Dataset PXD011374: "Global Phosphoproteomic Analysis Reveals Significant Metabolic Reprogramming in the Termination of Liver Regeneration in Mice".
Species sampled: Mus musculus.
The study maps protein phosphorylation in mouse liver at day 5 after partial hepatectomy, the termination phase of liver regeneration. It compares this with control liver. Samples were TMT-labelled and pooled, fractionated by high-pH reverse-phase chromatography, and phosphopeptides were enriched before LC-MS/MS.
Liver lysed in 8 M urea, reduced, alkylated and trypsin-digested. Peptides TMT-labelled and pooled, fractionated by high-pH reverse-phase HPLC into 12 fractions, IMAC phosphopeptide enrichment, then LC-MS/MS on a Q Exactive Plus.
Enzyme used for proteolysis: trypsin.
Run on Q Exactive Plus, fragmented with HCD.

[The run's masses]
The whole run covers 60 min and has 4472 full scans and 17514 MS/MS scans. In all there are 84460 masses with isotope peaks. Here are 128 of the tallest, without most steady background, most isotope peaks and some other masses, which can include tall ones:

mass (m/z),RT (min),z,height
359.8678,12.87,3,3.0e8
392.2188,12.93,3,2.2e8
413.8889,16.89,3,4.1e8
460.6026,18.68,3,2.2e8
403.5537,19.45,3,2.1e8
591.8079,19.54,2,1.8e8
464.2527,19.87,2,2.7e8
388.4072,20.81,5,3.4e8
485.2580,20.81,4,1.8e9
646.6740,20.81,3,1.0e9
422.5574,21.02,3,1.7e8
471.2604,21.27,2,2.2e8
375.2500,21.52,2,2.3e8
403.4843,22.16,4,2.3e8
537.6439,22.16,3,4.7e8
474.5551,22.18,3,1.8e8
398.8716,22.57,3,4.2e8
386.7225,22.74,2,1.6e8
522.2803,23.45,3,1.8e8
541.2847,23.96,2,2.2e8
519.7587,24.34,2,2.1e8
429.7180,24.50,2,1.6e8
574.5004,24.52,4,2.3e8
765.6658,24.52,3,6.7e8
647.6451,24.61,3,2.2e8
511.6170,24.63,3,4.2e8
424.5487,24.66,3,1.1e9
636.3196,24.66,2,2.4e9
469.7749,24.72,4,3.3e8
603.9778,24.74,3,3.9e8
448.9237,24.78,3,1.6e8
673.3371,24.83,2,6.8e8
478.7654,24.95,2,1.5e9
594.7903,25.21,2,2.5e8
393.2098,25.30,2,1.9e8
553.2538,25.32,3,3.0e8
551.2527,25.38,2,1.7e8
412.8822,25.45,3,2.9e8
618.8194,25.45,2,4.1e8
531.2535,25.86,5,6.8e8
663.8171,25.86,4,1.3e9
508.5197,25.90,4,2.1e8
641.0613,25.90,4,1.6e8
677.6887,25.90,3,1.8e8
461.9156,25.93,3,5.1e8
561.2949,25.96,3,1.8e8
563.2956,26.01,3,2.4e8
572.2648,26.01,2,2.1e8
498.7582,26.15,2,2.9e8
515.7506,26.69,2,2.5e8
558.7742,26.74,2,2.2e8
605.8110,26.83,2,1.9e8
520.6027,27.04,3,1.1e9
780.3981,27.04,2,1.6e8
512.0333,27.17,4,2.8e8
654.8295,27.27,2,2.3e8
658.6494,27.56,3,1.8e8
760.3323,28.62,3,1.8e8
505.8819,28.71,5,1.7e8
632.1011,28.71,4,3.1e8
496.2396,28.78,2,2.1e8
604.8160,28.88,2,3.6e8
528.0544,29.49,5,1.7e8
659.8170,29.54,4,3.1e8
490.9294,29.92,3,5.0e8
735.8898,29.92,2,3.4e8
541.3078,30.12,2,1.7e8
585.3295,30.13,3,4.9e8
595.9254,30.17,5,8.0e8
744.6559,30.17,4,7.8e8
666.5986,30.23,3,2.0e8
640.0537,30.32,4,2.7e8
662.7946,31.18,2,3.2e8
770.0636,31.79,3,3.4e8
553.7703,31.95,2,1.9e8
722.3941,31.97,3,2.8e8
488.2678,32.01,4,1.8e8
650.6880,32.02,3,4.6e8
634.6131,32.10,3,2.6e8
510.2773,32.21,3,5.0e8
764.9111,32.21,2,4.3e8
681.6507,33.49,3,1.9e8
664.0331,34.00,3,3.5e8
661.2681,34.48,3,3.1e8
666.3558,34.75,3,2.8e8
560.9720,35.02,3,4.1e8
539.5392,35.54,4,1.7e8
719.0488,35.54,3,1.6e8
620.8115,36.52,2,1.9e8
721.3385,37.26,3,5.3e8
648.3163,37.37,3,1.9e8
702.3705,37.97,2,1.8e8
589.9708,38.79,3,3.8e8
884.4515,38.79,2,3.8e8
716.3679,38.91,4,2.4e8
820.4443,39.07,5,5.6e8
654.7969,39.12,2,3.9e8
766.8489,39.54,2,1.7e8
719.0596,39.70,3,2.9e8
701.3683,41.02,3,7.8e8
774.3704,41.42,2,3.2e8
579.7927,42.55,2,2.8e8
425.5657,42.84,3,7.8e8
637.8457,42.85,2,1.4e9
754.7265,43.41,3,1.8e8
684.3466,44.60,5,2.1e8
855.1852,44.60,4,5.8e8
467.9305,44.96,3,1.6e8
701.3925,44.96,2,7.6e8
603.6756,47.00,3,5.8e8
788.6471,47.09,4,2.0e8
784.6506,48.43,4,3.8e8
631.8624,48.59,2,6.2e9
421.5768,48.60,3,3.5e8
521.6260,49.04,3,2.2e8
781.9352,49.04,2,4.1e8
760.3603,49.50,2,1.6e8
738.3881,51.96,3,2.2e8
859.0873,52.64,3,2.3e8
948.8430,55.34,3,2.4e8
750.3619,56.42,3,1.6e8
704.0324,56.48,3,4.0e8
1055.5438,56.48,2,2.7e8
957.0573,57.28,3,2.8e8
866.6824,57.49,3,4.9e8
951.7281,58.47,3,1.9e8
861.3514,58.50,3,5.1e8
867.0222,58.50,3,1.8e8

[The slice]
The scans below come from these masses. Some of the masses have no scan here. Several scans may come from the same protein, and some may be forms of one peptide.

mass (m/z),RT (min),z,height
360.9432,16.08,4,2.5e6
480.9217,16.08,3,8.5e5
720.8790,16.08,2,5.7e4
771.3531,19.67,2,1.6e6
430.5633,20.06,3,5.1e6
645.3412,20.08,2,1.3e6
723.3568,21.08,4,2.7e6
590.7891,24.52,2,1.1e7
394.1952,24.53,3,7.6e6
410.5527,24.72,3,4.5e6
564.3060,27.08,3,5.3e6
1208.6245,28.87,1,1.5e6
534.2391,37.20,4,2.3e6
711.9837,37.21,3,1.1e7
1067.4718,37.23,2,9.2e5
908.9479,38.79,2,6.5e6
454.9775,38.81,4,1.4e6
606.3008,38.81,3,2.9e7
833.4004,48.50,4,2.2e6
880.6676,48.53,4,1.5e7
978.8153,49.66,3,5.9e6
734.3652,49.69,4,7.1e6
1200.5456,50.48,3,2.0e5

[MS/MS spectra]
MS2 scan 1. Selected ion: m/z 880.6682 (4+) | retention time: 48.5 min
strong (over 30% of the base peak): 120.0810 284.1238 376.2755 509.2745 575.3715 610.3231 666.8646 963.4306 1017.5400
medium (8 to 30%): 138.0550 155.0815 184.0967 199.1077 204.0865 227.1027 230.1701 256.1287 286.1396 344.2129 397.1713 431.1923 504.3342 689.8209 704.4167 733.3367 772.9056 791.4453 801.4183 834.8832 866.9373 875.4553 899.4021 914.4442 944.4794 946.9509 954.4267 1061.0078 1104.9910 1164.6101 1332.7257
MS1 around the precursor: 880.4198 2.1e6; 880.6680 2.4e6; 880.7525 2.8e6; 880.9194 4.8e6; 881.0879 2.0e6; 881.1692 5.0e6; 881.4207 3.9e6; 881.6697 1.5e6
Ranking:
1) [TMT6plex]-NPYRDS[Phospho]PASVSGQEQPGEFFPESEAQK[TMT6plex] (prob. 70%)
2) [TMT6plex]-NPYRDSPASVS[Phospho]GQEQPGEFFPESEAQK[TMT6plex] (prob. 15%)
3) [TMT6plex]-NPYRDSPAS[Phospho]VSGQEQPGEFFPESEAQK[TMT6plex] (prob. 10%)
Protein: Protein transport protein Sec16B (Sec16b, Q91XT4)
Labelled peaks under the best match: immonium F 120.0810, int(PG) 155.0815, int(PE-CO) 199.1077, int(PE) 227.1027, cleaved tag 230.1701, int(PAS) 256.1287, int(PGE) 284.1238, b1 344.2129, y1 376.2755, int(PGEF) 431.1923, y2 504.3342, y7++ 509.2745, y3 575.3715, b10-H2O++ 689.8209, y4 704.4167, b11-H2O++ 733.3367, y5 791.4453, b13++ 834.8832, b5 875.4553, b14++ 899.4021, b15-H3PO4++ 914.4442, b6-H3PO4 944.4794, b15-H2O++ 954.4267, b15++ 963.4306, y7 1017.5400, b18++ 1104.9910, y8 1164.6101

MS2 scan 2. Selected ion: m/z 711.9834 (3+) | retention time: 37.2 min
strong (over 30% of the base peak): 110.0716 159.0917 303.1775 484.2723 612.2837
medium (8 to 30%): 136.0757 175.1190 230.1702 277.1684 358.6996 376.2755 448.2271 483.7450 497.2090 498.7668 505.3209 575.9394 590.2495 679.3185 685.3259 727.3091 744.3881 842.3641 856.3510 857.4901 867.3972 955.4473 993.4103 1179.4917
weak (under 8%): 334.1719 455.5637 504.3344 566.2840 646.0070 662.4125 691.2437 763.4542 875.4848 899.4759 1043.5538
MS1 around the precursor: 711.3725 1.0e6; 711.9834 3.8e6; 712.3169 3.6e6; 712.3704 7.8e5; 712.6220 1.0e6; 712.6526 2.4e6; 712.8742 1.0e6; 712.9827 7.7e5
Ranking:
1) [TMT6plex]-QGS[Phospho]PYIWHEDHGDQR (prob. 99%)
Protein: Protein transport protein Sec16B (Sec16b, Q91XT4)
Labelled peaks: immonium H 110.0716, immonium Y 136.0757, immonium W 159.0917, y1 175.1190, cleaved tag 230.1702, y2 303.1775, b3-H3PO4 484.2723, y8++ 497.2090, y9++ 590.2495, y5 612.2837, parent-H3PO4+++ 679.3185, y6 727.3091, b5-H3PO4 744.3881, b5 842.3641, y7 856.3510, b13-H3PO4++ 867.3972, b6 955.4473, y8 993.4103, b7-H3PO4 1043.5538, y9 1179.4917

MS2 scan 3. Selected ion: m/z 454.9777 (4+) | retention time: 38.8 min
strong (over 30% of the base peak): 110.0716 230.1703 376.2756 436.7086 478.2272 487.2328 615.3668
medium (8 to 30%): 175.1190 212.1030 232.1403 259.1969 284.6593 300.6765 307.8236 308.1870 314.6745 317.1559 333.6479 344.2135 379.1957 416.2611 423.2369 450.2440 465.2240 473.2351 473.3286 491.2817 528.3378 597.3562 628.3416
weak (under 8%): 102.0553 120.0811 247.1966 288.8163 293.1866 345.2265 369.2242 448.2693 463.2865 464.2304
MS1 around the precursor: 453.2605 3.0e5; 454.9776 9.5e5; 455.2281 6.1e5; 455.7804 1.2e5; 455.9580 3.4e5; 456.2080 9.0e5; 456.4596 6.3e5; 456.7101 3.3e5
Ranking:
1) [TMT6plex]-NFHEDTLS[Phospho]STK[TMT6plex] (prob. 40%)
2) [TMT6plex]-NFHEDTLSS[Phospho]TK[TMT6plex] (prob. 30%)
3) [TMT6plex]-NFHEDT[Phospho]LSSTK[TMT6plex] (prob. 15%)
4) [TMT6plex]-NFHEDTLSST[Phospho]K[TMT6plex] (prob. 10%)
Protein: Alpha-1B adrenergic receptor (Adra1b, P97717)
Labelled peaks under the best match: immonium E 102.0553, immonium H 110.0716, immonium F 120.0811, cleaved tag 230.1703, b3++ 314.6745, b1 344.2135, y1 376.2756, b4++ 379.1957, b5++ 436.7086, a2 463.2865, b6-H2O++ 478.2272, b6++ 487.2328, b2 491.2817, b3 628.3416

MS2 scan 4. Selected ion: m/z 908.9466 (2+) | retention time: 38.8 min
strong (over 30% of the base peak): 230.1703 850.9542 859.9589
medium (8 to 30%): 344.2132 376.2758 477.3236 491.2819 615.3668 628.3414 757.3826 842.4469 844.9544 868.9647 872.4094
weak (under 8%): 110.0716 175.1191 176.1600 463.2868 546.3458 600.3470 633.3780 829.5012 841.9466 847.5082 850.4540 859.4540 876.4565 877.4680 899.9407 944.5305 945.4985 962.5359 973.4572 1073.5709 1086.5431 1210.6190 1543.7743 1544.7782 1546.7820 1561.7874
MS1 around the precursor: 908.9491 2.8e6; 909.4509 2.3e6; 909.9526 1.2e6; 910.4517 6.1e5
Ranking:
1) [TMT6plex]-NFHEDTLSS[Phospho]TK[TMT6plex] (prob. 85%)
2) [TMT6plex]-NFHEDTLS[Phospho]STK[TMT6plex] (prob. 10%)
Protein: Alpha-1B adrenergic receptor (Adra1b, P97717)
Labelled peaks under the best match: immonium H 110.0716, cleaved tag 230.1703, b1 344.2132, y1 376.2758, a2 463.2868, y2 477.3236, b2 491.2819, y3-H3PO4 546.3458, a3 600.3470, b3 628.3414, y4-H3PO4 633.3780, b4 757.3826, y6-H3PO4 847.5082, parent-H3PO4++ 859.9589, b5 872.4094, parent-H2O++ 899.9407, y7-H3PO4 962.5359, b6 973.4572, b7 1086.5431

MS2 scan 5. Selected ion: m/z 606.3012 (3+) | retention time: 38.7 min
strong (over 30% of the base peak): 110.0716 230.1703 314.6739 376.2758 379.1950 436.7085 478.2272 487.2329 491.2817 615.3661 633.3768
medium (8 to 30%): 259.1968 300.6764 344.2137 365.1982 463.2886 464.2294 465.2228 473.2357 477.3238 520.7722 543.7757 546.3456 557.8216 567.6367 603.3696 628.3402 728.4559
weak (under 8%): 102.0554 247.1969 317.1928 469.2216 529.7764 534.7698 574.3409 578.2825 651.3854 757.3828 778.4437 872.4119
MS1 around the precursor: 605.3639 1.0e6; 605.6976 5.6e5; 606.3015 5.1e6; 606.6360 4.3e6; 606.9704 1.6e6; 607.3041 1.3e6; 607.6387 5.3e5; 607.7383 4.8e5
The same neutral mass as scan 4, in a different charge state and at about the same time. The peaks in common include that scan's b1, b2, b3, b4, b5, y1 and y2.
Ranking:
1) [TMT6plex]-NFHEDTLSS[Phospho]TK[TMT6plex] (prob. 70%)
2) [TMT6plex]-NFHEDTLS[Phospho]STK[TMT6plex] (prob. 20%)
3) [TMT6plex]-NFHEDT[Phospho]LSSTK[TMT6plex] (prob. 10%)
Protein: Alpha-1B adrenergic receptor (Adra1b, P97717)
Labelled peaks under the best match: immonium E 102.0554, immonium H 110.0716, cleaved tag 230.1703, b3++ 314.6739, y4-H3PO4++ 317.1928, b1 344.2137, y1 376.2758, b4++ 379.1950, b5++ 436.7085, a2 463.2886, y2 477.3238, b6-H2O++ 478.2272, b6++ 487.2329, b2 491.2817, b7-H2O++ 534.7698, b7++ 543.7757, y3-H3PO4 546.3456, b8-H2O++ 578.2825, b3 628.3402, y4-H3PO4 633.3768, b4 757.3828, b5 872.4119

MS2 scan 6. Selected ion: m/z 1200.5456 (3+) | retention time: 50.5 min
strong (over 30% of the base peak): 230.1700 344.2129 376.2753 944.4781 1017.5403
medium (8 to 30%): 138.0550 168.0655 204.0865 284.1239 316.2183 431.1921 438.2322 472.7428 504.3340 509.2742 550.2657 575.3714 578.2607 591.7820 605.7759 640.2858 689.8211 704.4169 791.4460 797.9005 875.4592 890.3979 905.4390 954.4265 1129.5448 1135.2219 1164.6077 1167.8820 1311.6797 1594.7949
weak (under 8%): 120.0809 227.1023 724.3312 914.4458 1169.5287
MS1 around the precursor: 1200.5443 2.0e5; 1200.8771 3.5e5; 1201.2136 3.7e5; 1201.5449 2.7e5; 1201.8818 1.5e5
Ranking:
1) [TMT6plex]-NPYRDS[Phospho]PAS[Phospho]VSGQEQPGEFFPESEAQK[TMT6plex] (prob. 98%)
Protein: Protein transport protein Sec16B (Sec16b, Q91XT4)
Labelled peaks: immonium F 120.0809, int(PE) 227.1023, cleaved tag 230.1700, int(PGE) 284.1239, a1 316.2183, b1 344.2129, y1 376.2753, int(PGEF) 431.1921, b5++ 438.2322, b6-H3PO4++ 472.7428, y2 504.3340, y7++ 509.2742, y3 575.3714, int(PGEFF) 578.2607, b8++ 605.7759, b9-H3PO4++ 640.2858, b10-H3PO4++ 689.8211, y4 704.4169, y5 791.4460, y12++ 797.9005, b5 875.4592, b14-H3PO4++ 890.3979, b6-H3PO4 944.4781, b15-H3PO4++ 954.4265, y7 1017.5403, y8 1164.6077, parent-H3PO4+++ 1167.8820, b19-H3PO4++ 1169.5287, y9 1311.6797, y12 1594.7949

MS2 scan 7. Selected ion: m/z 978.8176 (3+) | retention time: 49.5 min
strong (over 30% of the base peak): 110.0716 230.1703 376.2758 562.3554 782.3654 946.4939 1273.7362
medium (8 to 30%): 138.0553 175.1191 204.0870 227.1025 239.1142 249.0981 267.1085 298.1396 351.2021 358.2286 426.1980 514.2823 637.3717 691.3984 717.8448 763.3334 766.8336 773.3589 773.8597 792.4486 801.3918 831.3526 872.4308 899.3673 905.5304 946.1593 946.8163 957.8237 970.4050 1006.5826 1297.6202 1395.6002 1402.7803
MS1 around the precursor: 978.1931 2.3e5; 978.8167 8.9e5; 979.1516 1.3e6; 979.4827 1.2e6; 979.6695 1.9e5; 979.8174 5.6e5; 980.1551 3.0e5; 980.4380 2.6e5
Ranking:
1) [TMT6plex]-QSS[Phospho]TADAPEAQHEPGITITEWK[TMT6plex] (prob. 60%)
2) [TMT6plex]-QS[Phospho]STADAPEAQHEPGITITEWK[TMT6plex] (prob. 30%)
3) [TMT6plex]-QSST[Phospho]ADAPEAQHEPGITITEWK[TMT6plex] (prob. 5%)
Protein: Phosphorylase b kinase regulatory subunit beta (Phkb, Q7TSH2)
Labelled peaks under the best match: immonium H 110.0716, int(PE) 227.1025, cleaved tag 230.1703, int(HE-CO) 239.1142, int(HE-H2O) 249.0981, int(HE) 267.1085, int(APE) 298.1396, b1 358.2286, y1 376.2758, int(PEAQ) 426.1980, b3-H3PO4 514.2823, y2 562.3554, y9++ 637.3717, y3 691.3984, b12-H3PO4++ 717.8448, b12++ 766.8336, b13-H3PO4++ 782.3654, y4 792.4486, b6-H3PO4 801.3918, b13++ 831.3526, b7-H3PO4 872.4308, b6 899.3673, y5 905.5304, parent-H3PO4+++ 946.1593, parent-H3PO4+++ iso1 946.4939, b7 970.4050, y6 1006.5826, y9 1273.7362, b11-H3PO4 1297.6202, b11 1395.6002, y10 1402.7803

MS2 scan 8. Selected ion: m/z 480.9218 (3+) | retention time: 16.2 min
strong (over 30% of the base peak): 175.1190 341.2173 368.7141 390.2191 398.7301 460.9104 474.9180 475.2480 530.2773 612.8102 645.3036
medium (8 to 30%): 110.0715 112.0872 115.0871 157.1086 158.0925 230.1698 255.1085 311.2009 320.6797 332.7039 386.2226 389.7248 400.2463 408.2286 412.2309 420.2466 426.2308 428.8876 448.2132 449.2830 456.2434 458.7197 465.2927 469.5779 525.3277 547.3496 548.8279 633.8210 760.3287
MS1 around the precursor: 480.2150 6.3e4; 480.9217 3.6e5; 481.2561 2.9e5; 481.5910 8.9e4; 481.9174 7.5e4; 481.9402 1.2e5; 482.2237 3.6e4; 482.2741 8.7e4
Ranking:
1) [TMT6plex]-NADDDRPPRR (prob. 99%)
Protein: Eukaryotic translation initiation factor 3 subunit A (Eif3a, P23116)
Labelled peaks: immonium R-NH3 112.0872, y1-H2O 157.1086, y1-NH3 158.0925, y1 175.1190, cleaved tag 230.1698, y5-NH3++ 332.7039, y5++ 341.2173, y6-H2O++ 389.7248, y6-NH3++ 390.2191, y6++ 398.7301, y7++ 456.2434, b6++ 458.7197, parent-H2O+++ 474.9180, parent-NH3+++ 475.2480, y4 525.3277, b3 530.2773, b9++ 633.8210, b4 645.3036, b5 760.3287

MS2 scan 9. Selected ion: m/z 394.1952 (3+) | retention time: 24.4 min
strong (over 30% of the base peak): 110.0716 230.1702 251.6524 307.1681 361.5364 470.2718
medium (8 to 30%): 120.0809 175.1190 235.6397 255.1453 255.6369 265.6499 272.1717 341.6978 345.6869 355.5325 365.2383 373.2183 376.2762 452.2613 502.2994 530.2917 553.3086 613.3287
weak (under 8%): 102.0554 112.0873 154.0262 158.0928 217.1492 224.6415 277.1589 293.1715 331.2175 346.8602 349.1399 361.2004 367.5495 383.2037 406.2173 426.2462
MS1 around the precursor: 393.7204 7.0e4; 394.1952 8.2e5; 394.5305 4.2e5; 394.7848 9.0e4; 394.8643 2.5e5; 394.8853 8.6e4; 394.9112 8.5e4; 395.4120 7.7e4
Ranking:
1) [TMT6plex]-YHT[Phospho]PTPR (prob. 99%)
Protein: Protein transport protein Sec16B (Sec16b, Q91XT4)
Labelled peaks: immonium H 110.0716, immonium R-NH3 112.0873, y1-NH3 158.0928, y1 175.1190, cleaved tag 230.1702, y4++ 235.6397, y2-NH3 255.1453, b2++ 265.6499, y2 272.1717, y5-H3PO4++ 277.1589, b3-H3PO4++ 307.1681, y6-H3PO4++ 345.6869, parent-H3PO4+++ 361.5364, a1 365.2383, y3 373.2183, b5-H3PO4++ 406.2173, y4-H2O 452.2613, y4 470.2718, a2 502.2994, b2 530.2917, y5-H3PO4 553.3086, b3-H3PO4 613.3287

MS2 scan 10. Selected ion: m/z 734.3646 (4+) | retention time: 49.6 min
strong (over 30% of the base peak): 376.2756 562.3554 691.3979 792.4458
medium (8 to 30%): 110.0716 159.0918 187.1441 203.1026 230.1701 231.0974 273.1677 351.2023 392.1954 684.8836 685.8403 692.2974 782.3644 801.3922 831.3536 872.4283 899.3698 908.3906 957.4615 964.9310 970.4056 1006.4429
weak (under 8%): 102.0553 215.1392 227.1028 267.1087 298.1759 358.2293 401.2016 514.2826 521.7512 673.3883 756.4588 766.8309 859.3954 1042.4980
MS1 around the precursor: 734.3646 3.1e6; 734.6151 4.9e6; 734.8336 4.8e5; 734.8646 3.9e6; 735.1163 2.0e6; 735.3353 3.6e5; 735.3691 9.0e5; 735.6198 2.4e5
Ranking:
1) [TMT6plex]-QS[Phospho]STADAPEAQHEPGITITEWK[TMT6plex] (prob. 50%)
2) [TMT6plex]-QSS[Phospho]TADAPEAQHEPGITITEWK[TMT6plex] (prob. 40%)
3) [TMT6plex]-QSST[Phospho]ADAPEAQHEPGITITEWK[TMT6plex] (prob. 5%)
Protein: Phosphorylase b kinase regulatory subunit beta (Phkb, Q7TSH2)
Labelled peaks under the best match: immonium E 102.0553, immonium H 110.0716, immonium W 159.0918, int(IT-CO) 187.1441, int(TE-CO) 203.1026, int(IT) 215.1392, int(PE) 227.1028, cleaved tag 230.1701, int(TE) 231.0974, int(HE) 267.1087, y2-NH3++ 273.1677, b1 358.2293, y1 376.2756, b3-H3PO4 514.2826, y2 562.3554, y3-H2O 673.3883, y3 691.3979, int(PEAQHE) 692.2974, b12++ 766.8309, b13-H3PO4++ 782.3644, y4 792.4458, b6-H3PO4 801.3922, b13++ 831.3536, b15-H3PO4++ 859.3954, b7-H3PO4 872.4283, b6 899.3698, b15++ 908.3906, b16++ 964.9310, b7 970.4056, b17-H2O++ 1006.4429

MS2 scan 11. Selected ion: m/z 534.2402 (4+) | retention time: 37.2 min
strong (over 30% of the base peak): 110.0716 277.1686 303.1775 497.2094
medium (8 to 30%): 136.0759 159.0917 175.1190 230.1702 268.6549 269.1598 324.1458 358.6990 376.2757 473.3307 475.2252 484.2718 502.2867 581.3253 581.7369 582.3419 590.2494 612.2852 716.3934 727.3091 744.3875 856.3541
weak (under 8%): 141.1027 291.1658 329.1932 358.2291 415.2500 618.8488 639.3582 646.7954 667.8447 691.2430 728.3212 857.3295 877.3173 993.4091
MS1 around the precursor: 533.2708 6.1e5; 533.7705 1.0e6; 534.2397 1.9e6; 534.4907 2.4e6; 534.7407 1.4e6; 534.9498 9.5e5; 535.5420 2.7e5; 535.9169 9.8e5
Same neutral mass as scan 2, at another charge and at about the same time. The peaks in common include scan 2's y1, y2, y5, y6, y7, y8, y8++ and y9++.
Ranking:
1) [TMT6plex]-QGS[Phospho]PYIWHEDHGDQR (prob. 99%)
Protein: Protein transport protein Sec16B (Sec16b, Q91XT4)
Labelled peaks: immonium H 110.0716, immonium Y 136.0759, immonium W 159.0917, y1 175.1190, cleaved tag 230.1702, y2 303.1775, int(WH) 324.1458, b1 358.2291, b2 415.2500, y4 475.2252, b3-H3PO4 484.2718, y8++ 497.2094, b4-H3PO4 581.3253, y9-NH3++ 581.7369, y9++ 590.2494, y5 612.2852, y10++ 646.7954, y6 727.3091, y11++ 728.3212, b5-H3PO4 744.3875, y7 856.3541, y8 993.4091

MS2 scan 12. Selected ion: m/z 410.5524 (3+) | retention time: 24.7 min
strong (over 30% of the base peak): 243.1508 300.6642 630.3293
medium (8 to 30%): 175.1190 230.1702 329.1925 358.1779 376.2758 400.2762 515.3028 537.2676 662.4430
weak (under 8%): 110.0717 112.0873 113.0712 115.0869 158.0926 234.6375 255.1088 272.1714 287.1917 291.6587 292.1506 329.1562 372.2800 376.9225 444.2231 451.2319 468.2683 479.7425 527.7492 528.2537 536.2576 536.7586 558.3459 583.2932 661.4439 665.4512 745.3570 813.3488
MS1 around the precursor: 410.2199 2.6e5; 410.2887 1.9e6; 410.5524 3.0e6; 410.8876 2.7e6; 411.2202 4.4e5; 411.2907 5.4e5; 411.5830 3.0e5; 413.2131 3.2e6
Ranking:
1) [TMT6plex]-GLDDDRGPR (prob. 99%)
Protein: Eukaryotic translation initiation factor 3 subunit A (Eif3a, P23116)
Labelled peaks: immonium R-NH3 112.0873, y1-NH3 158.0926, y1 175.1190, cleaved tag 230.1702, y4-NH3++ 234.6375, y4++ 243.1508, y2 272.1714, b1 287.1917, y5-H2O++ 291.6587, y5-NH3++ 292.1506, y5++ 300.6642, int(DRG) 329.1562, y3 329.1925, y6++ 358.1779, a2 372.2800, b2 400.2762, b6++ 451.2319, y4-NH3 468.2683, b7++ 479.7425, b3 515.3028, y5-NH3 583.2932, b4 630.3293, b5 745.3570, y7-NH3 813.3488

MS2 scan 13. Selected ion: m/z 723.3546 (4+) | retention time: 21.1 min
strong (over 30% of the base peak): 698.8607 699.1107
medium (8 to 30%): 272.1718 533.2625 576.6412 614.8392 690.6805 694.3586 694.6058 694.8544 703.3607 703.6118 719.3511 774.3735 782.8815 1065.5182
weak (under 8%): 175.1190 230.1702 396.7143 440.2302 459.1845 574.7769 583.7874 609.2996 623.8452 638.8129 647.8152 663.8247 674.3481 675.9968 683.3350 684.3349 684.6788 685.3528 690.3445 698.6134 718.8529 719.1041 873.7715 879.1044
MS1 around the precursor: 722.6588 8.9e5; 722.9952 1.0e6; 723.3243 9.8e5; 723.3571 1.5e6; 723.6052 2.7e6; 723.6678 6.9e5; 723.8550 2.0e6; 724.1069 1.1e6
Ranking:
1) [TMT6plex]-NS[Phospho]K[TMT6plex]SQQDLRDDHQQSHSVSR (prob. 30%)
2) [TMT6plex]-NSK[TMT6plex]S[Phospho]QQDLRDDHQQSHSVSR (prob. 30%)
3) something unlisted (prob. 40%)
Protein: Protein transport protein Sec16B (Sec16b, Q91XT4), if the peptide is right
Labelled peaks under the best match: y1 175.1190, cleaved tag 230.1702, int(SQQD) 459.1845, y9++ 533.2625, b11+++ 609.2996, b7-H3PO4++ 614.8392, b7++ 663.8247, parent-H3PO4++++ 698.8607, parent-H3PO4++++ iso1 699.1107, parent-H2O++++ 718.8529, parent-NH3++++ 719.1041, parent-NH3++++ iso1 719.3511, y13-NH3++ 774.3735, y13++ 782.8815, y9 1065.5182

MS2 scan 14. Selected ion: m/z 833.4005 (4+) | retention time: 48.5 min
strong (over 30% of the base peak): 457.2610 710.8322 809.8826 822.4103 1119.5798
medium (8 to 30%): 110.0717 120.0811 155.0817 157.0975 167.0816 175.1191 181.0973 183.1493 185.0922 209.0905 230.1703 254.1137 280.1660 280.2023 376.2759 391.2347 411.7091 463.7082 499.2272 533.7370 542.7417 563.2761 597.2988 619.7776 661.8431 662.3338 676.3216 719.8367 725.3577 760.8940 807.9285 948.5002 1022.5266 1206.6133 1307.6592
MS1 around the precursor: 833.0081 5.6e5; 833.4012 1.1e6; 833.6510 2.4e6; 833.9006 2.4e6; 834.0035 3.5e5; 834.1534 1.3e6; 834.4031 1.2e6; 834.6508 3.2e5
Ranking:
1) [TMT6plex]-ASS[Phospho]PHHASPGLS[Phospho]PTPPLTSPSLPGASTFSR (prob. 40%)
2) [TMT6plex]-ASS[Phospho]PHHASPGLSPT[Phospho]PPLTSPSLPGASTFSR (prob. 30%)
3) [TMT6plex]-AS[Phospho]SPHHASPGLS[Phospho]PTPPLTSPSLPGASTFSR (prob. 15%)
4) [TMT6plex]-AS[Phospho]SPHHASPGLSPT[Phospho]PPLTSPSLPGASTFSR (prob. 10%)
Protein: Protein transport protein Sec16B (Sec16b, Q91XT4)
Labelled peaks under the best match: immonium H 110.0717, immonium F 120.0811, int(PG) 155.0817, int(SP-CO) 157.0975, int(SP-H2O) 167.0816, y1 175.1191, int(SP) 185.0922, cleaved tag 230.1703, y8++ 411.7091, b3-H3PO4 457.2610, b6++ 463.7082, b7++ 499.2272, b8-H2O++ 533.7370, b8++ 542.7417, y5 597.2988, b10++ 619.7776, b11++ 676.3216, b12-H3PO4++ 710.8322, y7 725.3577, y16++ 807.9285, b14-H3PO4++ 809.8826, y8 822.4103, y10 1022.5266, y11 1119.5798, y12 1206.6133, y13 1307.6592

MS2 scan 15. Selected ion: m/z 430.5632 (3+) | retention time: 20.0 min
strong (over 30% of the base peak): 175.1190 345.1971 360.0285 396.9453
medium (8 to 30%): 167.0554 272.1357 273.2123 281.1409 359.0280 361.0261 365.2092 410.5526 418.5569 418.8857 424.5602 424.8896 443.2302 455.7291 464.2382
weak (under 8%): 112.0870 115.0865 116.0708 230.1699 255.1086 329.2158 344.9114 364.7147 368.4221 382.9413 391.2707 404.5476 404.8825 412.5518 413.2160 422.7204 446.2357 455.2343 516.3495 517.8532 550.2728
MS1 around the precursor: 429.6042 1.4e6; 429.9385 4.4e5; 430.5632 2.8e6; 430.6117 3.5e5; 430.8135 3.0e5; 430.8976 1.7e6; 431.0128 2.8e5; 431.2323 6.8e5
Ranking:
1) [TMT6plex]-DLRDDRDR (prob. 95%)
Protein: Eukaryotic translation initiation factor 3 subunit A (Eif3a, P23116)
Labelled peaks: immonium R-NH3 112.0870, y1 175.1190, cleaved tag 230.1699, y2-H2O 272.1357, y4++ 281.1409, b1 345.1971, b4++ 365.2092, b5++ 422.7204, parent-H2O+++ 424.5602, parent-NH3+++ 424.8896, y7-H2O++ 464.2382

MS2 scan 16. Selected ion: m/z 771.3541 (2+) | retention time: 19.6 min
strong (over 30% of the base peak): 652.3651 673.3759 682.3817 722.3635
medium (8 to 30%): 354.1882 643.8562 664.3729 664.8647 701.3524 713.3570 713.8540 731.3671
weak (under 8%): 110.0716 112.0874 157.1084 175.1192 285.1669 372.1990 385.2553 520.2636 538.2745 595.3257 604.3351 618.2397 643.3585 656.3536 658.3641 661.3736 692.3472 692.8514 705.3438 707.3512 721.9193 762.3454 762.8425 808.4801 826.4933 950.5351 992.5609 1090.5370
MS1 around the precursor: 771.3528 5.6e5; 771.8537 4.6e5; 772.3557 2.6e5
Ranking: no peptide assigned

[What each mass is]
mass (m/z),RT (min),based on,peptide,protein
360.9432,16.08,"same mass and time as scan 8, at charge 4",[TMT6plex]-NADDDRPPRR,Eif3a
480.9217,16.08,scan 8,[TMT6plex]-NADDDRPPRR,Eif3a
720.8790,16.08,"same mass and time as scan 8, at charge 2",[TMT6plex]-NADDDRPPRR,Eif3a
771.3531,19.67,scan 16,unassigned,-
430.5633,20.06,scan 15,[TMT6plex]-DLRDDRDR,Eif3a
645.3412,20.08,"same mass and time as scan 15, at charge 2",[TMT6plex]-DLRDDRDR,Eif3a
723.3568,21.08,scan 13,[TMT6plex]-NS[Phospho]K[TMT6plex]SQQDLRDDHQQSHSVSR (only a guess),"Sec16b, if the peptide is right"
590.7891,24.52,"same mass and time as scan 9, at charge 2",[TMT6plex]-YHT[Phospho]PTPR,Sec16b
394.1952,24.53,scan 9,[TMT6plex]-YHT[Phospho]PTPR,Sec16b
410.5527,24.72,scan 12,[TMT6plex]-GLDDDRGPR,Eif3a
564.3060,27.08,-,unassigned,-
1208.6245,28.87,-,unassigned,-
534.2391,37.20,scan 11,[TMT6plex]-QGS[Phospho]PYIWHEDHGDQR,Sec16b
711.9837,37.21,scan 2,[TMT6plex]-QGS[Phospho]PYIWHEDHGDQR,Sec16b
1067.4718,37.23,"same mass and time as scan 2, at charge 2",[TMT6plex]-QGS[Phospho]PYIWHEDHGDQR,Sec16b
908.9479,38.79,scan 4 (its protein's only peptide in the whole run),[TMT6plex]-NFHEDTLSS[Phospho]TK[TMT6plex] (site uncertain),Adra1b (rests on one peptide)
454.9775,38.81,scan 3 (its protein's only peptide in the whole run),[TMT6plex]-NFHEDTLS[Phospho]STK[TMT6plex] (site uncertain),Adra1b (rests on one peptide)
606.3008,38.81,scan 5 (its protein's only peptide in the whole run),[TMT6plex]-NFHEDTLSS[Phospho]TK[TMT6plex] (site uncertain),Adra1b (rests on one peptide)
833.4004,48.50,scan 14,[TMT6plex]-ASS[Phospho]PHHASPGLS[Phospho]PTPPLTSPSLPGASTFSR (site uncertain),Sec16b
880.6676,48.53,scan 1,[TMT6plex]-NPYRDS[Phospho]PASVSGQEQPGEFFPESEAQK[TMT6plex] (site uncertain),Sec16b
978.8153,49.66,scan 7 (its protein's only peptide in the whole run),[TMT6plex]-QSS[Phospho]TADAPEAQHEPGITITEWK[TMT6plex] (site uncertain),Phkb (rests on one peptide)
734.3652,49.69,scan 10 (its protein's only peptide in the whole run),[TMT6plex]-QS[Phospho]STADAPEAQHEPGITITEWK[TMT6plex] (site uncertain),Phkb (rests on one peptide)
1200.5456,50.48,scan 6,[TMT6plex]-NPYRDS[Phospho]PAS[Phospho]VSGQEQPGEFFPESEAQK[TMT6plex],Sec16b

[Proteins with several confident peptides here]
- Scans 1, 2, 6, 9, 11 and 14: 4 peptides of Protein transport protein Sec16B (Sec16b, Q91XT4). These scans cover residues 104-110, 135-149, 177-203 and 937-966 of its 1051 residues. Scan 13 may belong here too.
- Scans 8, 12 and 15: 3 peptides of Eukaryotic translation initiation factor 3 subunit A (Eif3a, P23116). These scans cover residues 961-969, 991-1000 and 1252-1259 of its 1344 residues.